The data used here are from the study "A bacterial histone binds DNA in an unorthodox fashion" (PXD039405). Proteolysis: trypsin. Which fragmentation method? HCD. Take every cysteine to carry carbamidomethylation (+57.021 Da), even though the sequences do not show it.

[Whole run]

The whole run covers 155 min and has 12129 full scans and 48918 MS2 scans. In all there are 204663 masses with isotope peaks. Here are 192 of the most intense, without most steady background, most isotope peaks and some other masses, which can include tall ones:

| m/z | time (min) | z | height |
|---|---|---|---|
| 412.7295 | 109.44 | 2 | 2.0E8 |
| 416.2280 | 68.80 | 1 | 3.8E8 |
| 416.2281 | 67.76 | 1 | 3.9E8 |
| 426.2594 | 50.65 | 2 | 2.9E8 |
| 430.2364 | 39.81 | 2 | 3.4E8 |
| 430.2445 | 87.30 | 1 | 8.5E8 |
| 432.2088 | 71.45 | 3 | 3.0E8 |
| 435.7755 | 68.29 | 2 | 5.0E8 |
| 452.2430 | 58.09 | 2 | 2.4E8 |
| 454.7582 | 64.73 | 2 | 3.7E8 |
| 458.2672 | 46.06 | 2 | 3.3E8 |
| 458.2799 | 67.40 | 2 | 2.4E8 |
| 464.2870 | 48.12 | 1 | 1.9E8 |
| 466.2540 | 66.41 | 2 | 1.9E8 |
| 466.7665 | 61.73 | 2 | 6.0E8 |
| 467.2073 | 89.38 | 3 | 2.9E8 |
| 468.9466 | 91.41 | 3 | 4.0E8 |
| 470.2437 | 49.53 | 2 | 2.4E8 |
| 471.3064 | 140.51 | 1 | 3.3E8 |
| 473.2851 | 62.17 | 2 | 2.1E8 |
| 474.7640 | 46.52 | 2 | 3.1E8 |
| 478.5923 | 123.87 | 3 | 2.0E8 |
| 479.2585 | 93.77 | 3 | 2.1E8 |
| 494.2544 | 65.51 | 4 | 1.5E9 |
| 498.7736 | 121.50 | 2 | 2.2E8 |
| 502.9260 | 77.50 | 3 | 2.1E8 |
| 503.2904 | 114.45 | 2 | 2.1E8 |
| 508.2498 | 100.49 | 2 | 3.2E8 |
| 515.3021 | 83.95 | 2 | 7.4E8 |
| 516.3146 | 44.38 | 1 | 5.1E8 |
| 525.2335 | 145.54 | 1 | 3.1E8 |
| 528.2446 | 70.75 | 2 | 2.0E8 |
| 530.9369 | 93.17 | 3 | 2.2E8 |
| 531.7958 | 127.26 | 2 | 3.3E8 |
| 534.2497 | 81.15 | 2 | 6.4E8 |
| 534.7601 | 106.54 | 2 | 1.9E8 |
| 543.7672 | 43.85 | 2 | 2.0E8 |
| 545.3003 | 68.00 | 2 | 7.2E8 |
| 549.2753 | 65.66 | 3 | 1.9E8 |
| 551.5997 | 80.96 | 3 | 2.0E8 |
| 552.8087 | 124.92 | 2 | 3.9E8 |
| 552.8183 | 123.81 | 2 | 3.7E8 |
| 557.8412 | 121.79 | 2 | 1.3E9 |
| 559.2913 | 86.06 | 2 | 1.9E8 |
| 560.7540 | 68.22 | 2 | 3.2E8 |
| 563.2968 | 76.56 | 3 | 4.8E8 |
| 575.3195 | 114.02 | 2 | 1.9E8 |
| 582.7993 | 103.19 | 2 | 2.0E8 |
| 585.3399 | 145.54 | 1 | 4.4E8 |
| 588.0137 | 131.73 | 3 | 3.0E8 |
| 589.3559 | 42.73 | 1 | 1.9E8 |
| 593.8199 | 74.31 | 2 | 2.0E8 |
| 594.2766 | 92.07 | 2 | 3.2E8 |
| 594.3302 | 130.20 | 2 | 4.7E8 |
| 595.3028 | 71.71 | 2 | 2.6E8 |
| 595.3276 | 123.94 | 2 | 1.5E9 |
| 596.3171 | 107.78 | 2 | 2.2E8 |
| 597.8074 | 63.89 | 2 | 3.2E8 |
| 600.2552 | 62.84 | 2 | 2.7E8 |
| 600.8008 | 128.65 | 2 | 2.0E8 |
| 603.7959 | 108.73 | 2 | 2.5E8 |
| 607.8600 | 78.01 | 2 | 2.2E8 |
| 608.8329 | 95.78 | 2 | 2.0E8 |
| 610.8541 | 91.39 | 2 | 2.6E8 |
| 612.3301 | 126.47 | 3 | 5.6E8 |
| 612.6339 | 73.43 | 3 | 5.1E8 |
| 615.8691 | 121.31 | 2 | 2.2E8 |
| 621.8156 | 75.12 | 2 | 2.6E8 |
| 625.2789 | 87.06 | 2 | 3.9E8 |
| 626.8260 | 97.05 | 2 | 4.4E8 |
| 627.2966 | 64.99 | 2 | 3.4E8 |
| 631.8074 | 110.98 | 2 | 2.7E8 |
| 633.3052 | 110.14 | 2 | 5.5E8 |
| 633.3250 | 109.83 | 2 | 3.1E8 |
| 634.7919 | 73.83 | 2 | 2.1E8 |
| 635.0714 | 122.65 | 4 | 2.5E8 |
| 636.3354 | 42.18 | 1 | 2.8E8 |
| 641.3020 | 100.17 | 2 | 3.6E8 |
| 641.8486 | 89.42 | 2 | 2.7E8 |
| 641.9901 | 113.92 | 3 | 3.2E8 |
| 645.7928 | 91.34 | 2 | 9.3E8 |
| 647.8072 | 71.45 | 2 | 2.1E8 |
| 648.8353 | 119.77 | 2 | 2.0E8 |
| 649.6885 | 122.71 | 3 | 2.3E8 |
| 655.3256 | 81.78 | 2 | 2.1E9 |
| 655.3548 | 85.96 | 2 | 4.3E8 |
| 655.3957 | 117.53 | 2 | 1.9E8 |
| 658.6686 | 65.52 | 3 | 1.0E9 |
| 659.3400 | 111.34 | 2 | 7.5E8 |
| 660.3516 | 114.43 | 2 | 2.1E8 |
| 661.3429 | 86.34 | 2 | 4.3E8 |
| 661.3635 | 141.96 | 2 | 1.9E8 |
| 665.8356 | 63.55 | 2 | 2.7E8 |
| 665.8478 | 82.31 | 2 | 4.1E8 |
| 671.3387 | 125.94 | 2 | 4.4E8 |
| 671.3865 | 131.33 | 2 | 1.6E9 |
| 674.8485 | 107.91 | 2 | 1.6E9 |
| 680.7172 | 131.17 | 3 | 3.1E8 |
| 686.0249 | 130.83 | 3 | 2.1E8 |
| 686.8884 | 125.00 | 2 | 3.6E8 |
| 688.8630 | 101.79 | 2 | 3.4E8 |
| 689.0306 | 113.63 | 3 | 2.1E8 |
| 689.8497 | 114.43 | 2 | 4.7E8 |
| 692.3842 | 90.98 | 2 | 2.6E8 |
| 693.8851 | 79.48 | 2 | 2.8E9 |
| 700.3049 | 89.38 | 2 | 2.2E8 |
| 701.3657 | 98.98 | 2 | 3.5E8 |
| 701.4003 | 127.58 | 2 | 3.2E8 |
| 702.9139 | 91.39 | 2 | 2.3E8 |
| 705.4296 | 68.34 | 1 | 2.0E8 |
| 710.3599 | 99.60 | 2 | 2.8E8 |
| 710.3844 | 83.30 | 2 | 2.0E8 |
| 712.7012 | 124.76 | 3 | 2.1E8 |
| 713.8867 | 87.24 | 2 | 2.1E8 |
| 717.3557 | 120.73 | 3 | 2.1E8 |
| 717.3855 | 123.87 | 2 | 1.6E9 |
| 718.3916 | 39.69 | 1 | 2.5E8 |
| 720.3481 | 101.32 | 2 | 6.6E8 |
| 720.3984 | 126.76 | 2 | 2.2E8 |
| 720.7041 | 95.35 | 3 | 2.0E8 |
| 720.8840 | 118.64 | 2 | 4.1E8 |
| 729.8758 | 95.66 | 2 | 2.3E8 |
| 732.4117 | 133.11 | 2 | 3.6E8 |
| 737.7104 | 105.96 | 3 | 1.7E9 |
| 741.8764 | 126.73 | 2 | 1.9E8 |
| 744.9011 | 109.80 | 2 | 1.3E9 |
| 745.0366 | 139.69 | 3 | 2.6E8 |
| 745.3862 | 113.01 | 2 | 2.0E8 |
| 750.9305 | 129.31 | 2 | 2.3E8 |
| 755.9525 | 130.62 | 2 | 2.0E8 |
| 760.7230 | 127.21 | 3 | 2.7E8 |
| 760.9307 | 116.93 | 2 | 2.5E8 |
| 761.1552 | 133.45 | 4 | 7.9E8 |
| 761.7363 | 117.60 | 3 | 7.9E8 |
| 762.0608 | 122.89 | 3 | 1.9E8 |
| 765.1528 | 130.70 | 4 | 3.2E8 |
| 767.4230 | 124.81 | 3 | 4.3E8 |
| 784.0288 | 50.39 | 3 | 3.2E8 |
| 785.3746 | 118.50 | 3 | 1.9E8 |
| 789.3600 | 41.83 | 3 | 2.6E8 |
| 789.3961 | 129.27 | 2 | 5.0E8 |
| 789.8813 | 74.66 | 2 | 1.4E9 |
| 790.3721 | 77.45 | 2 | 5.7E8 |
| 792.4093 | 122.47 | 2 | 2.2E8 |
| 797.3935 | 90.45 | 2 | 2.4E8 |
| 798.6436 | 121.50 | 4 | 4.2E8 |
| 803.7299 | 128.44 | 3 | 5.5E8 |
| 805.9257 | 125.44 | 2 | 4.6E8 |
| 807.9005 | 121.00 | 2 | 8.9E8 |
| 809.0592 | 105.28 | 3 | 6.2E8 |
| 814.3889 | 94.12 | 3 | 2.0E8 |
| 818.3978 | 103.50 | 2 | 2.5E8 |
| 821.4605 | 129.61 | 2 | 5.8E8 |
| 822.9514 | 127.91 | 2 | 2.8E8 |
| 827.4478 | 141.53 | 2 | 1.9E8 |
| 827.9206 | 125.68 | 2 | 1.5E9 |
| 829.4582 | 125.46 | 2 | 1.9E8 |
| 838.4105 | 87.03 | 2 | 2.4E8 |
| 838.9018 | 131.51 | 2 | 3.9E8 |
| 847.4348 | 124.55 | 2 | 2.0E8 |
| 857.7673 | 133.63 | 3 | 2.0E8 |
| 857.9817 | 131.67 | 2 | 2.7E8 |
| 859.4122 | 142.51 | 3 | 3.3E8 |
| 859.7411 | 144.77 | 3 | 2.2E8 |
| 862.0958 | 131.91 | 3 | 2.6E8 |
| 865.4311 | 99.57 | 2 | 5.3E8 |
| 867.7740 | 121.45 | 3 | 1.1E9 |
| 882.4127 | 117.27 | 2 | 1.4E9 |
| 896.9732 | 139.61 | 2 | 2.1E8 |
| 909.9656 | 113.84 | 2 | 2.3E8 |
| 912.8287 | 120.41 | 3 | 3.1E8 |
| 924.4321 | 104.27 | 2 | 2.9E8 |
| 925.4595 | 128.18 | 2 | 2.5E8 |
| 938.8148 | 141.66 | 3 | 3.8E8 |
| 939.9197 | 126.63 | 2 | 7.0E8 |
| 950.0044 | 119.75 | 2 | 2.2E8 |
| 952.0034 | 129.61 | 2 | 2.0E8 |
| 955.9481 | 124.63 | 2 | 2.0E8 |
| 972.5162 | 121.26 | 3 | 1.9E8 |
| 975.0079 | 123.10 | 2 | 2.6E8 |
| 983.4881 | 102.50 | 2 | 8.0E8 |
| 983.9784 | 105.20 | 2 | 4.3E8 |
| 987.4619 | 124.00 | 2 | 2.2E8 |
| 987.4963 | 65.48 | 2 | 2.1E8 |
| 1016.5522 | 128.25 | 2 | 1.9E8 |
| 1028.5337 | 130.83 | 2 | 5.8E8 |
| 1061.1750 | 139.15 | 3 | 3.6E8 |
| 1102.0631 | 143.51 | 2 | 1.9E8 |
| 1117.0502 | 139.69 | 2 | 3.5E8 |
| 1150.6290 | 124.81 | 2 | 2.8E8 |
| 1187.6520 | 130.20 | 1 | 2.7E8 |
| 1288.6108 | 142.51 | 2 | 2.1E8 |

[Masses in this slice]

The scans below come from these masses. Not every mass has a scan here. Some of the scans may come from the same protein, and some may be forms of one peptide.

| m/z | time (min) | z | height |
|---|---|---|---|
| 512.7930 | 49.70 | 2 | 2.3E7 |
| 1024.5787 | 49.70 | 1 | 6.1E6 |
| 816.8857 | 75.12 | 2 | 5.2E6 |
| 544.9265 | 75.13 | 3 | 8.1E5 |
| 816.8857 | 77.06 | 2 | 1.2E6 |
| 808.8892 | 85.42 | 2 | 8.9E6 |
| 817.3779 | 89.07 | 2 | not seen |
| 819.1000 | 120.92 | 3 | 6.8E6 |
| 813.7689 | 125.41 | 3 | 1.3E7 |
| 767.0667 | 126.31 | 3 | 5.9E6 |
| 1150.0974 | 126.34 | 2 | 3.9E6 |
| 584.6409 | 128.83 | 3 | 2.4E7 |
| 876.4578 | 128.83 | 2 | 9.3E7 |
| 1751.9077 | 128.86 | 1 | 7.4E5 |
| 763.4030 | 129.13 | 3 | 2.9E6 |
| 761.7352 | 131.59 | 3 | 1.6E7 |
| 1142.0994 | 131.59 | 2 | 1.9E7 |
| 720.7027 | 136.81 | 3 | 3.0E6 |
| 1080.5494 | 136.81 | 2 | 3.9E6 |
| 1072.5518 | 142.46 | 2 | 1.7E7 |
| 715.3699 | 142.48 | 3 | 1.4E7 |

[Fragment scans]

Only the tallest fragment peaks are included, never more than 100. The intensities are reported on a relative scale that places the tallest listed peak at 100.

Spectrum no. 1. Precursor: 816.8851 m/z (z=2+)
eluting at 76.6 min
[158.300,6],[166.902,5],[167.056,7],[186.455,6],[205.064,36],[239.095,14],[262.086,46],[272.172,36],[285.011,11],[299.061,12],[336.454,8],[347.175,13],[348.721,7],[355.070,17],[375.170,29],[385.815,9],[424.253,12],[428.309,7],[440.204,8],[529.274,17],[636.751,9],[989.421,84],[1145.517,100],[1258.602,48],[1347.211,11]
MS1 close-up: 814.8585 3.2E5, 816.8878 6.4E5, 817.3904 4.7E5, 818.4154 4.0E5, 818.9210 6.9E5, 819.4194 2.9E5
Possible sequences:
  M[+15.9949]GGLLGVSNGSDQEPR: 90%
Peak assignments:
1145.517	y11
989.421	y9
1258.602	y12
262.086	b3
205.064	b2
272.172	y2
375.170	b4
529.274	y4
347.175	a4
424.253	b5-CH4SO

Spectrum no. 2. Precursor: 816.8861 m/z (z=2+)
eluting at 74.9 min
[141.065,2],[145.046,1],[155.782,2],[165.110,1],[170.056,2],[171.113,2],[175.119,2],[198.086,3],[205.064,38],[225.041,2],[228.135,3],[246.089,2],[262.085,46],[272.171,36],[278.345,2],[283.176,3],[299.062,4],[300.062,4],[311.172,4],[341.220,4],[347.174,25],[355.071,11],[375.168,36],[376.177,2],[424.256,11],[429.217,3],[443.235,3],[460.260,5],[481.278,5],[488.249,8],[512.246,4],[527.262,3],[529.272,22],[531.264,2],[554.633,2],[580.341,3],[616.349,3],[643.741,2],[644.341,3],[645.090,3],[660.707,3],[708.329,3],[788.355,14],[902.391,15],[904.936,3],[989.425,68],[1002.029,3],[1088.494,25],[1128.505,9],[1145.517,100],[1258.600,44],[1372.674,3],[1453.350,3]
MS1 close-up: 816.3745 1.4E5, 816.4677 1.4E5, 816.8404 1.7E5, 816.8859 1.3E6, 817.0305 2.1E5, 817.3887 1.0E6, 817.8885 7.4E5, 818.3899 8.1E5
Same precursor as scan 1, but 2 min earlier. Recurring here: that scan's b2, b3, b4, y2, y4, y9, y11 and y12.
Possible sequences:
  M[+15.9949]GGLLGVSNGSDQEPR: 99%
Peak assignments:
1145.517	y11
989.425	y9
262.085	b3
1258.600	y12
205.064	b2
375.168	b4
272.171	y2
1088.494	y10
347.174	a4
529.272	y4
902.391	y8
788.355	y7
424.256	b5-CH4SO
488.249	b5
460.260	a5
481.278	b6-CH4SO
311.172	b4-CH4SO
341.220	internal GGLL
512.246	y4-NH3
527.262	b6-H2O
228.135	internal GGL
580.341	b7-CH4SO
644.341	b7
616.349	a7
198.086	b3-CH4SO
171.113	internal GL
141.065	b2-CH4SO
175.119	y1

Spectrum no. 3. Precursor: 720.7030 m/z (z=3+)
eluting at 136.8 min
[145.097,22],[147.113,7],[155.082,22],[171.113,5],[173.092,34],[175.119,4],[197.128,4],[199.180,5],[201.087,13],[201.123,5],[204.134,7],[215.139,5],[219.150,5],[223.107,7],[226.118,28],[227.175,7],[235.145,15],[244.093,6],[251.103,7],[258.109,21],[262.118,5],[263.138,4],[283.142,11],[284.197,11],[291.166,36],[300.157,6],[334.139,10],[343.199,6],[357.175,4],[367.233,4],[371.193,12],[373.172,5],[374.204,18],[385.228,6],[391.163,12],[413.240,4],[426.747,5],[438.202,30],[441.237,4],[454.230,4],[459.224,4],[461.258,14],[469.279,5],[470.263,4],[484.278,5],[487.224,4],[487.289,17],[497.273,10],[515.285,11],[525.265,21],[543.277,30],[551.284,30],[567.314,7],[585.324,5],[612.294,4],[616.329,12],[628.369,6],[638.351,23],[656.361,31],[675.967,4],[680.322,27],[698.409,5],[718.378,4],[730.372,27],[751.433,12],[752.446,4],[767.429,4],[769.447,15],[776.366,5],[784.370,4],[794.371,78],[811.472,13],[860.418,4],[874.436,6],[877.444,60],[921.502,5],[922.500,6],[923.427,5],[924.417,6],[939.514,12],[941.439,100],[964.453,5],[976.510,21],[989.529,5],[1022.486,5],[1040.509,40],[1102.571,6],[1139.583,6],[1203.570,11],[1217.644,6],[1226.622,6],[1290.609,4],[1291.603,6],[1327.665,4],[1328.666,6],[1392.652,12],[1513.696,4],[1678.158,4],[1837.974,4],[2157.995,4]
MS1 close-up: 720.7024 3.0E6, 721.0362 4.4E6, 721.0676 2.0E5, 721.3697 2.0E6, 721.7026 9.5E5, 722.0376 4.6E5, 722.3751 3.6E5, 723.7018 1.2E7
Possible sequences:
  ATAEGLILTSYVFNELM[+15.9949]SGK: 99%
Peak assignments:
941.439	y8
794.371	y7
877.444	y8-CH4SO
1040.509	y9
291.166	y3
173.092	b2
656.361	b7
438.202	y4
551.284	y5
543.277	b6
226.118	b3-H2O
680.322	y6
730.372	y7-CH4SO
638.351	b7-H2O
145.097	a2
155.082	b2-H2O
525.265	b6-H2O
258.109	internal AEG
976.510	y9-CH4SO
374.204	y4-CH4SO
487.289	y5-CH4SO
769.447	b8
235.145	internal YV-CO
201.087	internal AE
616.329	y6-CH4SO
939.514	b10-H2O
391.163	internal FNE
371.193	internal AEGL
751.433	b8-H2O
515.285	a6
1203.570	y10
284.197	internal GLI
204.134	y2
227.175	internal LI
251.103	internal SY
223.107	internal SY-CO
147.113	y1
1102.571	b11-H2O
924.417	y8-NH3
628.369	a7
1291.603	y11 13C
300.157	internal EGL
244.093	internal NE
262.118	internal FN
373.172	b4
215.139	internal LT
923.427	y8-H2O
776.366	y7-H2O
199.180	internal LI-CO
171.113	internal GL
1290.609	y11
357.175	internal NEL
197.128	internal LT-H2O
413.240	internal EGLI
263.138	internal YV

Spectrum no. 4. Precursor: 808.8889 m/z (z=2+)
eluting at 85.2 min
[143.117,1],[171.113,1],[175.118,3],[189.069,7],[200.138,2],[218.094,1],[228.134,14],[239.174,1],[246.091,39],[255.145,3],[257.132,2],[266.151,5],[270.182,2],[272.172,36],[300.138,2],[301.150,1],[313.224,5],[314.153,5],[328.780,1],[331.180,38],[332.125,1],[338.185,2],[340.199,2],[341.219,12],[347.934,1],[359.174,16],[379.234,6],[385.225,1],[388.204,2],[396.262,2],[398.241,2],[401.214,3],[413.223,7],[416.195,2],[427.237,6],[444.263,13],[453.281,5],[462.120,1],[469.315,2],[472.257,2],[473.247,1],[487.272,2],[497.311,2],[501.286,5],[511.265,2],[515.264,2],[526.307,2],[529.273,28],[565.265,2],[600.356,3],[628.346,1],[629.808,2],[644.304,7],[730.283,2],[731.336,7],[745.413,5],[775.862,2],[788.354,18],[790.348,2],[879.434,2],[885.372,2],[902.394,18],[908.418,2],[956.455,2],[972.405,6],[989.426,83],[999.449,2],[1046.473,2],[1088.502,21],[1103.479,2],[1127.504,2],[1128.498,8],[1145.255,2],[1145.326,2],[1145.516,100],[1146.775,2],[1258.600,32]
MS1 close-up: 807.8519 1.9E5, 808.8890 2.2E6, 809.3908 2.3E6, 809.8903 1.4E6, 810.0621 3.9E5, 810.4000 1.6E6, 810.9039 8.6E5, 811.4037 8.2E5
Compared with scan 1, the neutral mass is about 15.99 Da lighter. Recurring here: scan 1's y2, y9, y11 and y12. Moved by the same mass: scan 1's b2 to 189.069, b3 to 246.091, b4 to 359.174.
Possible sequences:
  MGGLLGVSNGSDQEPR: 99%
Peak assignments:
1145.516	y11
989.426	y9
246.091	b3
331.180	a4
272.172	y2
1258.600	y12
1088.502	b12
902.394	y8
788.354	y7
359.174	b4
228.134	internal GGL
444.263	a5
341.219	internal GGLL
1128.498	y11-NH3
189.069	b2
644.304	y5
731.336	y6
972.405	y9-NH3
600.356	a7
401.214	y3
255.145	y2-NH3
175.118	y1
1127.504	y11-H2O
629.808	y12++
511.265	b6-H2O
956.455	b11-NH3
472.257	b5
885.372	y8-NH3
270.182	internal LGV
628.346	b7
143.117	internal GL-CO
301.150	internal VSN
218.094	a3
171.113	internal GL

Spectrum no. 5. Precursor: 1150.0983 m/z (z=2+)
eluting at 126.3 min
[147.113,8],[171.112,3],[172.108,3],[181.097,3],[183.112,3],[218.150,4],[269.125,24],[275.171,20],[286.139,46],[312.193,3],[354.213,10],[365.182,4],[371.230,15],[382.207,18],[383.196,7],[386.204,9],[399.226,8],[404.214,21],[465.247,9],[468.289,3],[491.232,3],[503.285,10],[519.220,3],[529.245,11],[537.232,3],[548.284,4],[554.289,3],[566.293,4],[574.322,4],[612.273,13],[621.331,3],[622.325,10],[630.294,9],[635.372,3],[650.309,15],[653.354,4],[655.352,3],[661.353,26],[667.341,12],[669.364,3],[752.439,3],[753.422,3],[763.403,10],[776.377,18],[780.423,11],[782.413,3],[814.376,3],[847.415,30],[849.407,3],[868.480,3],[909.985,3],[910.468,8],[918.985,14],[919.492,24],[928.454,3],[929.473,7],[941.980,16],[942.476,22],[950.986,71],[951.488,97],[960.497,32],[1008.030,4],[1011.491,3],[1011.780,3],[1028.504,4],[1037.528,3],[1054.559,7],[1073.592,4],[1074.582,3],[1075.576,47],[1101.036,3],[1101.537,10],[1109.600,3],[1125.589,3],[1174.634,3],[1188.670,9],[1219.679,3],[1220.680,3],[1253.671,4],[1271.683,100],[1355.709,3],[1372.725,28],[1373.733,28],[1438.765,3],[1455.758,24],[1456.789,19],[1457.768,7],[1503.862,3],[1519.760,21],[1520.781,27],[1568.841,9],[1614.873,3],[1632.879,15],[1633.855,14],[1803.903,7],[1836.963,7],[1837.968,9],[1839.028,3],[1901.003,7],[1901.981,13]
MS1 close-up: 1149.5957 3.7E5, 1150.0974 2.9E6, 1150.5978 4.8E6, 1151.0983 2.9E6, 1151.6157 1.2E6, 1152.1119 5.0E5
Possible sequences:
  LGDLPGNLM[+15.9949]TPTILADSAVEGAK: 99%
Peak assignments:
1271.683	y13
951.488	y19++ 13C
950.986	y19++
286.139	b3
960.497	y10
847.415	y9
1373.733	y14 13C
1372.725	y14
661.353	y7
269.125	internal PGN
919.492	y19-CH4SO++ 13C
942.476	y10-H2O
404.214	y4
1519.760	y15
275.171	y3
776.377	y8
382.207	internal LPGN
941.980	y19-H2O++
371.230	a4
650.309	b7-NH3
918.985	y19-CH4SO++
667.341	b7
529.245	internal PGNLM[+15.9949]
780.423	b8
763.403	b8-NH3
503.285	y5
1837.968	y19-CH4SO 13C
630.294	internal PGNLM[+15.9949]T
386.204	y4-H2O
399.226	b4
147.113	y1
1836.963	y19-CH4SO
1803.903	y18
574.322	y6
218.150	y2
1028.504	b10
1073.592	y11
1253.671	y13-H2O
1174.634	y12
1355.709	y14-NH3
171.112	b2
312.193	internal PTI
1011.491	b10-NH3

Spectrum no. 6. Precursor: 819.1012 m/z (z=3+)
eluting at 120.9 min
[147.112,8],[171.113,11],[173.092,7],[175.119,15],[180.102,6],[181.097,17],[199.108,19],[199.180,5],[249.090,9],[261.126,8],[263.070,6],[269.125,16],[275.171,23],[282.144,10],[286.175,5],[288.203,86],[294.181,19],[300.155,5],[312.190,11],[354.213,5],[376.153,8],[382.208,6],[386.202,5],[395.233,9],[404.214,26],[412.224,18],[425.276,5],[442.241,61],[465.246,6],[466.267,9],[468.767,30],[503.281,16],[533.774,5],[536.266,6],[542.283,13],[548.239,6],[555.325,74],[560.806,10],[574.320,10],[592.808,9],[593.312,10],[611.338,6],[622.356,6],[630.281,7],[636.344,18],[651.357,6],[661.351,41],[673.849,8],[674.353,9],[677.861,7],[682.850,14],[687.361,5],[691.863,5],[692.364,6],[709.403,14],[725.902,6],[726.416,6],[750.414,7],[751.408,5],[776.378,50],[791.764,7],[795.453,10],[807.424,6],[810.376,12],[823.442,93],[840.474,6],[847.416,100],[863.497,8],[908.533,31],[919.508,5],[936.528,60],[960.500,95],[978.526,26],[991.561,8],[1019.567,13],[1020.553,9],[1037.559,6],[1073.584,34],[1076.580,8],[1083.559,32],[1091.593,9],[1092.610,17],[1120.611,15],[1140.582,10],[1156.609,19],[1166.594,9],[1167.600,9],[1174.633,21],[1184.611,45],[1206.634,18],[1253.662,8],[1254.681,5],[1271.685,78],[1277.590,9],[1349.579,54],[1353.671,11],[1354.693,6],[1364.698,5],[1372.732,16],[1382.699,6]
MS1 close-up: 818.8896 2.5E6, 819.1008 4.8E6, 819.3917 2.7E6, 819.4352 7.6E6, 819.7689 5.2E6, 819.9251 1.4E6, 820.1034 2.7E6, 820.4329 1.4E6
Against scan 5, the neutral mass is about 156.10 Da heavier. Recurring here: that scan's y7, y8, y9, y10, y11, y12, y13 and y14. Moved by the same mass: that scan's b3 to 442.241 (b4 here), b4 to 555.325 (b5 here), b7 to 823.442 (b8 here), b8 to 936.528 (b9 here), b10 to 1184.611 (b11 here).
Possible sequences:
  RLGDLPGNLM[+15.9949]TPTILADSAVEGAK: 99%
Peak assignments:
847.416	y9
960.500	y10
823.442	b8
1271.685	y13
555.325	b5
442.241	b4
936.528	b9
776.378	y8
1184.611	b11
661.351	y7
1073.584	y11
1083.559	b10
908.533	a9
468.767	b9++
404.214	y4
275.171	y3
1174.633	y12
1156.609	a11
199.108	internal TP
636.344	y13++
412.224	b8++
181.097	internal TP-H2O
269.125	internal PGN
1372.732	y14
503.281	y5
1120.611	b11-CH4SO
682.850	b13-H2O++
709.403	b7
1019.567	b10-CH4SO
542.283	b10++
171.113	internal LG
312.190	internal PTI
574.320	y6
593.312	b11++ 13C
795.453	a8
282.144	internal TPT-H2O
592.808	b11++
1167.600	b11-H2O 13C
1166.594	b11-H2O
249.090	internal M[+15.9949]T
147.112	y1
261.126	internal LM[+15.9949]
677.861	y14-H2O++
611.338	internal PTILAD
382.208	internal LPGN
692.364	b13++ 13C
1382.699	b13
300.155	internal TPT
691.863	b13++
386.202	y4-H2O
533.774	b10-NH3++
425.276	internal PTIL
1364.698	b13-H2O
919.508	b9-NH3
Apparently also in the isolation window: TAIM[+15.9949]DIDIQGVATFK, 2+, precursor 819.93. Ions: b2 173.092, b3 286.175, y2 294.181, y4 466.267, b5 548.239, y6 622.356, y7 750.414, y8 863.497, y9 978.526, y11 1206.634, y12 1353.671

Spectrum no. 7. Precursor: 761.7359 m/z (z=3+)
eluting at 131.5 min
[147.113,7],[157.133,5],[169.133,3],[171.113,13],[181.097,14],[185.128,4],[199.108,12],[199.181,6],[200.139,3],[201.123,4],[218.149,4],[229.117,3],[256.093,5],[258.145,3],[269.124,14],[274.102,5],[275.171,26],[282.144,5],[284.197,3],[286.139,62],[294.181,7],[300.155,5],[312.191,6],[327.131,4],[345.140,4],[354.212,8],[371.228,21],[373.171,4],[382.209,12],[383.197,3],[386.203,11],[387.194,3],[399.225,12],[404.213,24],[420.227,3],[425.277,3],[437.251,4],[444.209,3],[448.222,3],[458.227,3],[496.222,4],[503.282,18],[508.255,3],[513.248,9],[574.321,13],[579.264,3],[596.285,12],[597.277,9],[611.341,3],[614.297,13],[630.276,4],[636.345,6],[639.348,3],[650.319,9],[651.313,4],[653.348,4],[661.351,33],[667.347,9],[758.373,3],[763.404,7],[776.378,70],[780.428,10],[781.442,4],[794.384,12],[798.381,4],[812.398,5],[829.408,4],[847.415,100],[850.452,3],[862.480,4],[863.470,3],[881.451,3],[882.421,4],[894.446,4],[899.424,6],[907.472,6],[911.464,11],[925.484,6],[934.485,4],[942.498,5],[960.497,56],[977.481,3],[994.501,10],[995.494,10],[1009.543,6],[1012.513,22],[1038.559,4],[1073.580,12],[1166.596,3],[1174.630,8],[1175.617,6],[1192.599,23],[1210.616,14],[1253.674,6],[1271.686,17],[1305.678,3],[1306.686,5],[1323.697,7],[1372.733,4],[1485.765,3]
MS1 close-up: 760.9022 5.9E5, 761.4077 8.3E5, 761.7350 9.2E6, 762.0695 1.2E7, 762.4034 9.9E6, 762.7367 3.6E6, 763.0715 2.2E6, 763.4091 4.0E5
Against scan 5, this peptide measures about 16.00 Da lighter. Shared peaks include that scan's y7, y8, y9, y10, y11, y12, y13 and y14. Shifted by that mass: scan 5's b10 to 1012.513.
Possible sequences:
  LGDLPGNLMTPTILADSAVEGAK: 99%
Peak assignments:
847.415	y9
776.378	y8
286.139	b3
960.497	y10
661.351	y7
275.171	y3
404.213	y4
1192.599	b12-H2O
1012.513	b10
371.228	a4
503.282	y5
1271.686	y13
181.097	internal TP-H2O
1210.616	b12
269.124	internal PGN
171.113	b2
574.321	y6
614.297	internal PGNLMT
399.225	b4
382.209	internal LPGN
1073.580	y11
199.108	internal TP
911.464	b9
386.203	y4-H2O
780.428	b8
995.494	b10-NH3
994.501	b10-H2O
667.347	b7
650.319	b7-NH3
513.248	internal PGNLM
1174.630	y12
147.113	y1
1323.697	b13
763.404	b8-NH3
294.181	internal PTI-H2O
636.345	y13++
312.191	internal PTI
1253.674	y13-H2O
274.102	internal ADS
157.133	internal LA-CO
1306.686	b13-H2O 13C
300.155	internal TPT
282.144	internal TPT-H2O
256.093	internal ADS-H2O
829.408	y9-H2O
894.446	b9-NH3
345.140	internal ADSA
201.123	y2-NH3
185.128	internal LA
373.171	internal DSAV
1372.733	y14
218.149	y2
229.117	internal DL
425.277	internal PTIL
258.145	a3
200.139	y2-H2O
1305.678	b13-H2O
758.373	y8-H2O
639.348	a7
1485.765	y15-H2O
611.341	internal PTILAD

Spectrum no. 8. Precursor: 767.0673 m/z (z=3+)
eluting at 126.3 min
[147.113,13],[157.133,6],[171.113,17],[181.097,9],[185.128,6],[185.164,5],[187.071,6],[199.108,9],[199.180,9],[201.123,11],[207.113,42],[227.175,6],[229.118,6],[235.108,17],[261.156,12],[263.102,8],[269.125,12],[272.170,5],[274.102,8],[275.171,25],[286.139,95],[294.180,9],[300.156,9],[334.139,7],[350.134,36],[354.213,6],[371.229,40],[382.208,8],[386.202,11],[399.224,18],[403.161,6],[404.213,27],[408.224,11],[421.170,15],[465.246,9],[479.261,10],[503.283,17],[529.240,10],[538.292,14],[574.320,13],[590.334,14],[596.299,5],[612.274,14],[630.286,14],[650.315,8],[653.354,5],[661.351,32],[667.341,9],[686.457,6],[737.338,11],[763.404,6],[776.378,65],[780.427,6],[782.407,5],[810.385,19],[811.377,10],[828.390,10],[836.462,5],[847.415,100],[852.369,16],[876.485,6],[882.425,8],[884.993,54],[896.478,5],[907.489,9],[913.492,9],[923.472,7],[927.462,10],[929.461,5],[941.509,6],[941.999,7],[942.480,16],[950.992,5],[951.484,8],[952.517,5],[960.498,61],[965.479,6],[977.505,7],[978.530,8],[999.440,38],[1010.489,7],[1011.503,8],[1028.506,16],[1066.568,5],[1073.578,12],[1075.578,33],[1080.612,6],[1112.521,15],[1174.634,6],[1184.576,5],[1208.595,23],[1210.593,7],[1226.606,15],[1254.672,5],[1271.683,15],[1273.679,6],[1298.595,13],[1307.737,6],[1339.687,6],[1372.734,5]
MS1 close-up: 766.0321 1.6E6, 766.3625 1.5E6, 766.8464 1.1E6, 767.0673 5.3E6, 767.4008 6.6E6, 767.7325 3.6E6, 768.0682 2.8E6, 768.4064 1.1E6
Same neutral mass as scan 5, in a different charge state and at about the same time. Shared peaks include scan 5's y8, y9, y10, y11, y12, y13, y14 and y19++.
Possible sequences:
  LGDLPGNLM[+15.9949]TPTILADSAVEGAK: 99%
Peak assignments:
847.415	y9
286.139	b3
776.378	y8
960.498	y10
371.229	a4
661.351	y7
404.213	y4
275.171	y3
1208.595	b12-H2O
399.224	b4
503.283	y5
171.113	b2
942.480	y10-H2O
1028.506	b10
1271.683	y13
1226.606	b12
147.113	y1
574.320	y6
269.125	internal PGN
1073.578	y11
201.123	y2-NH3
386.202	y4-H2O
529.240	internal PGNLM[+15.9949]
927.462	b9
300.156	internal TPT
199.180	internal IL-CO
667.341	b7
199.108	internal TP
181.097	internal TP-H2O
274.102	internal ADS
382.208	internal LPGN
650.315	b7-NH3
1010.489	b10-H2O
1339.687	b13
227.175	internal IL
1174.634	y12
185.128	internal LA
187.071	internal AD
780.427	b8
229.118	internal DL
157.133	internal LA-CO
763.404	b8-NH3
950.992	y19++
1372.734	y14
Apparently also in the isolation window: SFDALFDEEAFNK, 2+, precursor 766.85. Ions: b2 235.108, y2 261.156, b3 350.134, y3 408.224, b4 421.170, y4 479.261, y7 852.369, y8 999.440, y9 1112.521, y11 1298.595

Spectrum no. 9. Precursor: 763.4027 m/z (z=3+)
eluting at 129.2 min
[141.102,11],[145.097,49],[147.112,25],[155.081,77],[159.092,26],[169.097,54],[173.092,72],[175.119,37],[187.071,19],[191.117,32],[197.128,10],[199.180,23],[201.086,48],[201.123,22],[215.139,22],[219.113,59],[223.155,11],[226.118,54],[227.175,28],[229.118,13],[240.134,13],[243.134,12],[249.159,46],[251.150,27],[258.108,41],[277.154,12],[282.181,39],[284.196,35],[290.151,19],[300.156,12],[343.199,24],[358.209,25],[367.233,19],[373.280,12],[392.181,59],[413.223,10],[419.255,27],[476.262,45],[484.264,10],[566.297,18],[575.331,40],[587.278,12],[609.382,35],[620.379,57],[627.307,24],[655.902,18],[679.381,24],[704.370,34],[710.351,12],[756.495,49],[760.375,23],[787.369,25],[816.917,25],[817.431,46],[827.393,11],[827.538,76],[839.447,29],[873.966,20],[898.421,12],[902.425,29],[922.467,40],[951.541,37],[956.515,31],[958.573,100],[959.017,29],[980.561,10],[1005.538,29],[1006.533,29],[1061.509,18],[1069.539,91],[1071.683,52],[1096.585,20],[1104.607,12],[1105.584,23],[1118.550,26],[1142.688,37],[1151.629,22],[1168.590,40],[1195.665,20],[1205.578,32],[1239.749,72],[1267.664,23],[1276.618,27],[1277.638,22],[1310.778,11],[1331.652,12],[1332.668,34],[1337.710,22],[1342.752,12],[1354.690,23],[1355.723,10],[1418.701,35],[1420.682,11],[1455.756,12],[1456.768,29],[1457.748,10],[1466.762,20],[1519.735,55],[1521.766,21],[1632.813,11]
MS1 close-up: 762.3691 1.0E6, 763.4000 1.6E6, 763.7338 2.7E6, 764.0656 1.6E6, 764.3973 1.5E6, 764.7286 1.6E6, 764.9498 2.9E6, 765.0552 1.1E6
Compared with scan 3, this peptide measures about 128.10 Da heavier. Recurring here: that scan's b2 and y1. Moved by the same mass: scan 3's y3 to 419.255 (y4 here), y4 to 566.297 (y5 here), y5 to 679.381 (y6 here), y7 to 922.467 (y8 here), y8 to 1069.539 (y9 here).
Possible sequences:
  ATAEGLILTSYVFNELM[+15.9949]SGKK: 99%
Peak assignments:
1069.539	y9
155.081	b2-H2O
173.092	b2
1519.735	y13
226.118	b3-H2O
145.097	a2
258.108	internal AEG
1168.590	y10
922.467	y8
1418.701	y12
284.196	internal GLI
1006.533	y9-CH4SO 13C
1005.538	y9-CH4SO
419.255	y4
147.112	y1
816.917	y14++
679.381	y6
1267.664	y11-CH4SO
1354.690	y12-CH4SO
760.375	y13++
566.297	y5
300.156	internal EGL
1331.652	y11
1104.607	y10-CH4SO
1632.813	y14
Apparently also in the isolation window: NGQAVLDEAIASGDEIEVGPFR, 3+, precursor 763.04. Ions: y1 175.119, y4 476.262, y5 575.331, y6 704.370, b8 827.393, b9 898.421, y10 1118.550, y11 1205.578, y12 1276.618

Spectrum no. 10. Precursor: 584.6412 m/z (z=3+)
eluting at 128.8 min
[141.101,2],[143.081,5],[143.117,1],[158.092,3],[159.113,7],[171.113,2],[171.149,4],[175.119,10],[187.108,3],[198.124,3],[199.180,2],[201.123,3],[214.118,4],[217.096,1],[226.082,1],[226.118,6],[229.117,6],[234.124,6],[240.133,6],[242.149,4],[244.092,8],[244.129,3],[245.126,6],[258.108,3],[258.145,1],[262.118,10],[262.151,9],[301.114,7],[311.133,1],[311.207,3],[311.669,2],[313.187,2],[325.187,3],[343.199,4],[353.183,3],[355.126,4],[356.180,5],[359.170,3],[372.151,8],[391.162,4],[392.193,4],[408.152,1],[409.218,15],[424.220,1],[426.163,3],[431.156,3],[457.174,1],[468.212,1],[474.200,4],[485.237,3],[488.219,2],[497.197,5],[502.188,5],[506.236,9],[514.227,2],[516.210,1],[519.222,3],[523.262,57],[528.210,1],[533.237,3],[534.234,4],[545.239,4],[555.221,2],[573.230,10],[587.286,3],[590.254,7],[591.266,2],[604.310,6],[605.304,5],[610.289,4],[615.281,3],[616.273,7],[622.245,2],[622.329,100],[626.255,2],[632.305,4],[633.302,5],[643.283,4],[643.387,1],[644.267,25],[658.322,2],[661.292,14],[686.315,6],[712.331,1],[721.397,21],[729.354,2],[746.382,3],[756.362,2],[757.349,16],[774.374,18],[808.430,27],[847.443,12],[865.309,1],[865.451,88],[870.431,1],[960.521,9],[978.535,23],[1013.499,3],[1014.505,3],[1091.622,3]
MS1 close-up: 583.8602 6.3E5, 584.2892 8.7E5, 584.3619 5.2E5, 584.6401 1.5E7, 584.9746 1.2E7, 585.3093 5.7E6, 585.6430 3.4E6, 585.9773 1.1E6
Possible sequences:
  AAFNEGAILGSVVNFSR: 99%
Peak assignments:
622.329	y5
865.451	y8
523.262	y4
808.430	y7
644.267	b7-NH3
978.535	y9
721.397	y6
774.374	b8
757.349	b8-NH3
409.218	y3
661.292	b7
847.443	y8-H2O
573.230	b6-NH3
175.119	y1
262.118	internal FN
960.521	y9-H2O
506.236	y4-NH3
262.151	y2
372.151	internal NEGA
244.092	internal NE
590.254	b6
301.114	internal NEG
159.113	internal SV-CO
226.118	internal GSV-H2O
240.133	internal LGS-H2O
245.126	y2-NH3
234.124	internal FN-CO
605.304	y5-NH3
143.081	b2
633.302	a7
392.193	y3-NH3
242.149	internal GAI
214.118	internal VN
643.283	b7-H2O
343.199	internal GSVV
391.162	internal FNE
533.237	b5
1091.622	y10
1014.505	b11-H2O 13C
158.092	y1-NH3
746.382	a8
244.129	internal GSV
1013.499	b11-H2O
258.108	internal EGA
187.108	internal SV
756.362	b8-H2O
313.187	internal VVN
171.113	internal LG
311.669	y5++
258.145	internal LGS
143.117	internal LG-CO
516.210	b5-NH3
226.082	internal NE-H2O
870.431	b9-NH3
424.220	y8-H2O++

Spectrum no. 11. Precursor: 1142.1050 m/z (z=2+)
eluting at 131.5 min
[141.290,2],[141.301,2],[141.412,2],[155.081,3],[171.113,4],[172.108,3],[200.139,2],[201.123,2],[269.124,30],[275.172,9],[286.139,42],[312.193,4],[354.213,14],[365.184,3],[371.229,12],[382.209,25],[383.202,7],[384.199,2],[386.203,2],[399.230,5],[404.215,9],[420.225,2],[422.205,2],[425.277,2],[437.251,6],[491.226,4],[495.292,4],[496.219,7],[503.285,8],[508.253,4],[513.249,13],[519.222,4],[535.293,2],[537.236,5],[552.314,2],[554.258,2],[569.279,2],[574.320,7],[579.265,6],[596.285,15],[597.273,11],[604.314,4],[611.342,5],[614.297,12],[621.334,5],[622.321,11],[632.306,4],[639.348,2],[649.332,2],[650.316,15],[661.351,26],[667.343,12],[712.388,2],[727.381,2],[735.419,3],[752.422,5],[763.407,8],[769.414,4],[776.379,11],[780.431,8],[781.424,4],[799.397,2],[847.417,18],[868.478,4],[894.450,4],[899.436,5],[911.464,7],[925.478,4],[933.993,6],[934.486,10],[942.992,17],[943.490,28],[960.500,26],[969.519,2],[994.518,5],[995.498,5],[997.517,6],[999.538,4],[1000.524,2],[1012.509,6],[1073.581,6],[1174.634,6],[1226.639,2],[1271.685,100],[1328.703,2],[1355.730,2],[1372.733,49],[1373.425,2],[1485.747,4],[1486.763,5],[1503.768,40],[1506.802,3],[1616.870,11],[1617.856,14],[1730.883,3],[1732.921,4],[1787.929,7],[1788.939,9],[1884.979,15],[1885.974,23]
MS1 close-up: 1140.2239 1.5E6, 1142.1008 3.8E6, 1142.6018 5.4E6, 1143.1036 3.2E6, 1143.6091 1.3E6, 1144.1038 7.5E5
The same neutral mass as scan 7, in a different charge state and at about the same time. Shared peaks include scan 7's y7, y8, y9, y10, y11, y12, y13 and y14.
Possible sequences:
  LGDLPGNLMTPTILADSAVEGAK: 90%
Peak assignments:
1271.685	y13
1372.733	y14
286.139	b3
1503.768	y15
269.124	internal PGN
943.490	y19++ 13C
960.500	y10
661.351	y7
382.209	internal LPGN
1885.974	y19 13C
847.417	y9
942.992	y19++
650.316	b7-NH3
1884.979	y19
513.249	internal PGNLM
667.343	b7
371.229	a4
614.297	internal PGNLMT
776.379	y8
1616.870	y16
934.486	y19-NH3++
404.215	y4
275.172	y3
1788.939	y18 13C
780.431	b8
503.285	y5
763.407	b8-NH3
574.320	y6
911.464	b9
1787.929	y18
1012.509	b10
1174.634	y12
933.993	y19-H2O++
1073.581	y11
611.342	internal PTILAD
399.230	b4
1486.763	y15-NH3
995.498	b10-NH3
994.518	b10-H2O
171.113	b2
1485.747	y15-H2O
312.193	internal PTI
999.538	y20++
1730.883	y17
155.081	internal PG
386.203	y4-H2O
649.332	b7-H2O
425.277	internal PTIL
535.293	b6-H2O
201.123	y2-NH3
639.348	a7
200.139	y2-H2O

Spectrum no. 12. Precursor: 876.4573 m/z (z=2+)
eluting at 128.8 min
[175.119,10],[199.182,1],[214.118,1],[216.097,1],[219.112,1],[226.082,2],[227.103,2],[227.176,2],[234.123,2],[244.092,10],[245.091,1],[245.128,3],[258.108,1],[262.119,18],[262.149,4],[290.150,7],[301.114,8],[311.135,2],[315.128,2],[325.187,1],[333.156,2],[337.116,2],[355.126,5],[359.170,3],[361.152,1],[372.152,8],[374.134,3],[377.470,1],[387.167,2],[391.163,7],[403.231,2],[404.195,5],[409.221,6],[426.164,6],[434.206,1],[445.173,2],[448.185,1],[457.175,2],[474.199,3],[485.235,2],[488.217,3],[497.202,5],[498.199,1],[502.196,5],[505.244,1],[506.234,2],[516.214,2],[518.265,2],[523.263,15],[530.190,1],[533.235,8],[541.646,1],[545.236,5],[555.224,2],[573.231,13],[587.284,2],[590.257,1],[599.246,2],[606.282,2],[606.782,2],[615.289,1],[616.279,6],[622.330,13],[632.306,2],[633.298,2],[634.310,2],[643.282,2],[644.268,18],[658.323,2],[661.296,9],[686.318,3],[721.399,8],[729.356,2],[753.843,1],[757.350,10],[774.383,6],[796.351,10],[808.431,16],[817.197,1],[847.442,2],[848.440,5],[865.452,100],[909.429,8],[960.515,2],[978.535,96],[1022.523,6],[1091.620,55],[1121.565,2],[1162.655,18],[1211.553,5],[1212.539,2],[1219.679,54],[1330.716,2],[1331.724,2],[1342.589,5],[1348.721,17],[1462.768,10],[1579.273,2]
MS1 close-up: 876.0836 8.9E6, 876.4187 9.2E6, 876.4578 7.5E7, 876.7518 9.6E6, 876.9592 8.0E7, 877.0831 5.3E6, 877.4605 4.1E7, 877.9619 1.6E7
Same neutral mass as scan 10, in a different charge state and at about the same time. Recurring here: that scan's y3, y4, y5, y6, y7, y8, y9 and y10.
Possible sequences:
  AAFNEGAILGSVVNFSR: 99%
Peak assignments:
865.452	y8
978.535	y9
1091.620	y10
1219.679	y12
644.268	b7-NH3
262.119	internal FN
1162.655	y11
1348.721	y13
808.431	y7
523.263	y4
573.231	b6-NH3
622.330	y5
244.092	internal NE
1462.768	y14
175.119	y1
757.350	b8-NH3
661.296	b7
372.152	internal NEGA
301.114	internal NEG
721.399	y6
533.235	b5
391.163	internal FNE
290.150	b3
409.221	y3
774.383	b8
404.195	b4
262.149	y2
245.128	y2-NH3
234.123	internal FN-CO
1331.724	y13-H2O 13C
633.298	a7
506.234	y4-NH3
847.442	y8-H2O
1330.716	y13-H2O
387.167	b4-NH3
226.082	internal NE-H2O
643.282	b7-H2O
516.214	b5-NH3
333.156	internal AFN
219.112	internal AF
448.185	internal FNEG
590.257	b6
216.097	internal NE-CO
258.108	internal EGA
505.244	a5
214.118	internal VN
Apparently also in the isolation window: LLSNHLESSDDMYVIIYDDLDR, 3+, precursor 876.08. Ions: b2 227.176, y3 403.231, y6 796.351, y7 909.429, b11 1211.553, b12 1342.589

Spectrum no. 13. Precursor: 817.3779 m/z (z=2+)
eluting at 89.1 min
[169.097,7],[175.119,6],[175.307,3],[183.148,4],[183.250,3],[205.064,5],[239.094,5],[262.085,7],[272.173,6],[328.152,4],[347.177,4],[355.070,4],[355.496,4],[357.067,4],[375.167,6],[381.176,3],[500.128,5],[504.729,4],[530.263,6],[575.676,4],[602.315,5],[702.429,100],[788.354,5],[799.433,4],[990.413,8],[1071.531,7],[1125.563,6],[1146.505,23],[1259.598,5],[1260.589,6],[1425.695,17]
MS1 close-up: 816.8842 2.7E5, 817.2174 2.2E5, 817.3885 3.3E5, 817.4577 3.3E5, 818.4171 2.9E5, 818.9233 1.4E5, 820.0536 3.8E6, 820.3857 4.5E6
Against scan 2, this peptide measures about 0.98 Da heavier. Recurring here: scan 2's b2, b3, b4, y1, y2 and y7. Shifted by that mass: that scan's y9 to 990.413, y11 to 1146.505, y12 to 1259.598.
Possible sequences:
  M[+15.9949]GGLLGVSN[+0.9840]GSDQEPR: 98%
Peak assignments:
1146.505	y11
990.413	y9
262.085	b3
272.173	y2
175.119	y1
375.167	b4
205.064	b2
1259.598	y12
788.354	y7
347.177	a4

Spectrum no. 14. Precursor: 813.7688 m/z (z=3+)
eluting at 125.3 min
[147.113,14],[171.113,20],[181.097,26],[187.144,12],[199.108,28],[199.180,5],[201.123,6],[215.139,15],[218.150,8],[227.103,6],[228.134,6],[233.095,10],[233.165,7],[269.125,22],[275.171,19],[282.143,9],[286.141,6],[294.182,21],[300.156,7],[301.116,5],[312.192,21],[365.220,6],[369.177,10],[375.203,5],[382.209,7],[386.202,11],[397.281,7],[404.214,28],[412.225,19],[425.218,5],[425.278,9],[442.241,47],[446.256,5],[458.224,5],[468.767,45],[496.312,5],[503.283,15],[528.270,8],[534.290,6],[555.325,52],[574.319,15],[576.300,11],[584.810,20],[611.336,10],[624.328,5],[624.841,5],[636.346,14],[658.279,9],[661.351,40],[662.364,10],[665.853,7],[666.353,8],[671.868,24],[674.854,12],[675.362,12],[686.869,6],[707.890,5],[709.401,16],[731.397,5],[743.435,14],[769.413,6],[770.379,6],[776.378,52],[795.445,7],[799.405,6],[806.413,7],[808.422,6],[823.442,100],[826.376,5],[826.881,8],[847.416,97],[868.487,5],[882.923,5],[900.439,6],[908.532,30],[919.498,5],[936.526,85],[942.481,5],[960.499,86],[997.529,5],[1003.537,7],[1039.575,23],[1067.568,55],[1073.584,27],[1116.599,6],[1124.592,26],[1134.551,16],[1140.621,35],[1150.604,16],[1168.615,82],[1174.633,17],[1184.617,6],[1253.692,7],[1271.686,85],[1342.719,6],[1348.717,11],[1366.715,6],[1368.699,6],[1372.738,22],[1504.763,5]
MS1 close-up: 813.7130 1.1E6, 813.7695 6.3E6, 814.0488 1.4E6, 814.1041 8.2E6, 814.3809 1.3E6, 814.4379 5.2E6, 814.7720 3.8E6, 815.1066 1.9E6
Compared with scan 6, the neutral mass is about 16.00 Da lighter. The peaks in common include scan 6's y8, y9, y10, y11, y12, y13, y13++ and y14. Moved by the same mass, divided by the ion's charge: that scan's b10 to 1067.568, b10++ to 534.290, b11 to 1168.615, b11++ to 584.810, b13 to 1366.715.
Possible sequences:
  RLGDLPGNLMTPTILADSAVEGAK: 99%
Peak assignments:
823.442	b8
847.416	y9
960.499	y10
936.526	b9
1271.686	y13
1168.615	b11
1067.568	b10
555.325	b5
776.378	y8
442.241	b4
468.767	b9++
661.351	y7
1140.621	a11
908.532	a9
404.214	y4
199.108	internal TP
1073.584	y11
181.097	internal TP-H2O
1039.575	a10
1372.738	y14
269.125	internal PGN
294.182	internal PTI-H2O
312.192	internal PTI
584.810	b11++
171.113	internal LG
275.171	y3
412.225	b8++
1174.633	y12
709.401	b7
1150.604	b11-H2O
503.283	y5
215.139	internal TI
574.319	y6
147.113	y1
636.346	y13++
675.362	b13-H2O++ 13C
674.854	b13-H2O++
187.144	internal TI-CO
576.300	b11-NH3++
386.202	y4-H2O
233.095	internal MT
611.336	internal PTILAD
282.143	internal TPT-H2O
425.278	internal PTIL
218.150	y2
382.209	internal LPGN
806.413	b8-NH3
300.156	internal TPT
795.445	a8
534.290	b10++
1366.715	b13
686.869	y14++
201.123	y2-NH3
228.134	internal NL
286.141	internal LGD
731.397	b14-H2O++
942.481	y10-H2O
919.498	b9-NH3
496.312	internal PTILA
624.328	b12-H2O++
425.218	b4-NH3

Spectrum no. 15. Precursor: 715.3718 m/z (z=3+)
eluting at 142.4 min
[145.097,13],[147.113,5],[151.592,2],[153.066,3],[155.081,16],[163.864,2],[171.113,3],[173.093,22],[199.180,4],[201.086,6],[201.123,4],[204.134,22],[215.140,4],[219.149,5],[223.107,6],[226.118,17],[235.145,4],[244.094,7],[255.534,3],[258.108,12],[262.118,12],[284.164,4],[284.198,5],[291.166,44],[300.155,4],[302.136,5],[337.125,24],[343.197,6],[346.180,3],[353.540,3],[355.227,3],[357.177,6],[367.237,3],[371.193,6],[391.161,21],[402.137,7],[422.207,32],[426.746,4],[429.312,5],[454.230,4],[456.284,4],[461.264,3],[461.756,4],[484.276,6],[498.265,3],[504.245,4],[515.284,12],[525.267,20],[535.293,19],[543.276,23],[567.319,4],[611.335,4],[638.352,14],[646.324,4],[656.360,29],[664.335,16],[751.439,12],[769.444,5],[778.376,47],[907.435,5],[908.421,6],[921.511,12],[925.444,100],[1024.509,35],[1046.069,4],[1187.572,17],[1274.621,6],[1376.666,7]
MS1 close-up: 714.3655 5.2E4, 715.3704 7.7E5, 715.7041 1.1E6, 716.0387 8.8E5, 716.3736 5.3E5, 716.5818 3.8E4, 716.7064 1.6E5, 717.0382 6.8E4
Relative to scan 3, the neutral mass is about 15.99 Da lighter. The peaks in common include that scan's b2, b6, b7, b8, y1, y2 and y3. Shifted by that mass: scan 3's y4 to 422.207, y5 to 535.293, y6 to 664.335, y7 to 778.376, y8 to 925.444.
Possible sequences:
  ATAEGLILTSYVFNELMSGK: 99%
Peak assignments:
925.444	y8
778.376	y7
291.166	y3
1024.509	y9
422.207	y4
656.360	b7
543.276	b6
173.093	b2
204.134	y2
391.161	internal FNE
525.267	b6-H2O
535.293	y5
1187.572	y10
226.118	b3-H2O
155.081	b2-H2O
664.335	y6
638.352	b7-H2O
145.097	a2
515.284	a6
258.108	internal AEG
262.118	internal FN
751.439	b8-H2O
244.094	internal NE
357.177	internal NEL
201.086	internal AE
908.421	y8-NH3
1274.621	y11
371.193	internal AEGL
769.444	b8
147.113	y1
302.136	internal TAE
284.198	internal GLI
907.435	y8-H2O
646.324	y6-H2O
504.245	y9-NH3++
300.155	internal EGL
215.140	internal LT
171.113	internal GL

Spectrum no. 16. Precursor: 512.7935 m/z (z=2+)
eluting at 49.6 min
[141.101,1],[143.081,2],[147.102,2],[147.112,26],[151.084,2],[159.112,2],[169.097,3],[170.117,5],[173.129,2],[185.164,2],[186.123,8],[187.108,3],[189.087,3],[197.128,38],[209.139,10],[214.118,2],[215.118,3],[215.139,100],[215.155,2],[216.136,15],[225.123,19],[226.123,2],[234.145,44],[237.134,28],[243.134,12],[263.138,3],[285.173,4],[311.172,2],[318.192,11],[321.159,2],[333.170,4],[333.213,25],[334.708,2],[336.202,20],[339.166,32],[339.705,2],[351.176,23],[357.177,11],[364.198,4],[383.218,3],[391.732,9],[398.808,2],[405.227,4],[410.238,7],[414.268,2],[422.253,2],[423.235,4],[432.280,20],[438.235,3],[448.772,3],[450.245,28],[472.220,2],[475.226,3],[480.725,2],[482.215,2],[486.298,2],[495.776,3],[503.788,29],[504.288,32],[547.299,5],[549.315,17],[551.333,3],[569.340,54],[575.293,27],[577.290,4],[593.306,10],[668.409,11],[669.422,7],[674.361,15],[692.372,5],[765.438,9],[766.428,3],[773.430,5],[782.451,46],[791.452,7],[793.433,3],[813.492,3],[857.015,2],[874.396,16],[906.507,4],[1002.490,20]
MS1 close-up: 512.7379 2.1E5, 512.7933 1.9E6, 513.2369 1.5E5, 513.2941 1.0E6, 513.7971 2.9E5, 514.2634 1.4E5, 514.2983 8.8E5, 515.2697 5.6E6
Possible sequences:
  EINVHVVSK: 99%
Peak assignments:
215.139	a2
569.340	y5
782.451	y7
234.145	y2
339.166	b3-H2O
504.288	parent-H2O++ 13C
503.788	parent-H2O++
450.245	internal NVHV
237.134	internal VH
575.293	b5-H2O
147.112	y1
333.213	y3
351.176	internal NVH
432.280	y4
336.202	internal VHV
225.123	b2-H2O
216.136	y2-H2O
674.361	b6-H2O
243.134	b2
668.409	y6
357.177	b3
209.139	internal VH-CO
593.306	b5
391.732	y7++
186.123	internal NV-CO
692.372	b6
773.430	b7-H2O
423.235	internal HVVS
285.173	y5++
551.333	y5-H2O
169.097	internal VS-H2O
383.218	y7-NH3++
187.108	internal VS
438.235	b4-H2O
414.268	y4-H2O
334.708	y6++
214.118	internal NV
159.112	internal VS-CO

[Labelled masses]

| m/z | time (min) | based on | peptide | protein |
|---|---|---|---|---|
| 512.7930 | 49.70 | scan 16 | EINVHVVSK | pepA |
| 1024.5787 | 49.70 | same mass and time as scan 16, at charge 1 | EINVHVVSK | pepA |
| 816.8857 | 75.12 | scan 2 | M[+15.9949]GGLLGVSNGSDQEPR | pepA |
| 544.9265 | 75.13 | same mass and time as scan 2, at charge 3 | M[+15.9949]GGLLGVSNGSDQEPR | pepA |
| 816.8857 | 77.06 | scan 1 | M[+15.9949]GGLLGVSNGSDQEPR | pepA |
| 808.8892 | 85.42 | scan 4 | MGGLLGVSNGSDQEPR | pepA |
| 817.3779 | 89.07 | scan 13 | M[+15.9949]GGLLGVSN[+0.9840]GSDQEPR | pepA |
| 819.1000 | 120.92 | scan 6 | RLGDLPGNLM[+15.9949]TPTILADSAVEGAK | pepA |
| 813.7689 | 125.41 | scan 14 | RLGDLPGNLMTPTILADSAVEGAK | pepA |
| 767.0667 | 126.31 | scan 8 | LGDLPGNLM[+15.9949]TPTILADSAVEGAK | pepA |
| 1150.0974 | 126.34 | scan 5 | LGDLPGNLM[+15.9949]TPTILADSAVEGAK | pepA |
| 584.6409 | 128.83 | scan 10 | AAFNEGAILGSVVNFSR | pepA |
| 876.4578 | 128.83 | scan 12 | AAFNEGAILGSVVNFSR | pepA |
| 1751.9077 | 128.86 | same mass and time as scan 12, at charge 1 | AAFNEGAILGSVVNFSR | pepA |
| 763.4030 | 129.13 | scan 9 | ATAEGLILTSYVFNELM[+15.9949]SGKK | pepA |
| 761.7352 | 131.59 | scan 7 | LGDLPGNLMTPTILADSAVEGAK | pepA |
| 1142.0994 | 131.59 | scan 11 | LGDLPGNLMTPTILADSAVEGAK | pepA |
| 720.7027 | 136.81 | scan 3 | ATAEGLILTSYVFNELM[+15.9949]SGK | pepA |
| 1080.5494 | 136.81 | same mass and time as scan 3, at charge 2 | ATAEGLILTSYVFNELM[+15.9949]SGK | pepA |
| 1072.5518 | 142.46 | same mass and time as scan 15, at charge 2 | ATAEGLILTSYVFNELMSGK | pepA |
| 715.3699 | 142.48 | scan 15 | ATAEGLILTSYVFNELMSGK | pepA |

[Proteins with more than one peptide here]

- Scans 1, 2, 3, 4, 5, 6, 7, 8, 9, 10, 11, 12, 13, 14, 15 and 16: 7 peptides of Probable cytosol aminopeptidase (pepA, Q6MH10). These scans cover residues 128-148, 152-160, 169-209 and 229-244 of its 500 residues.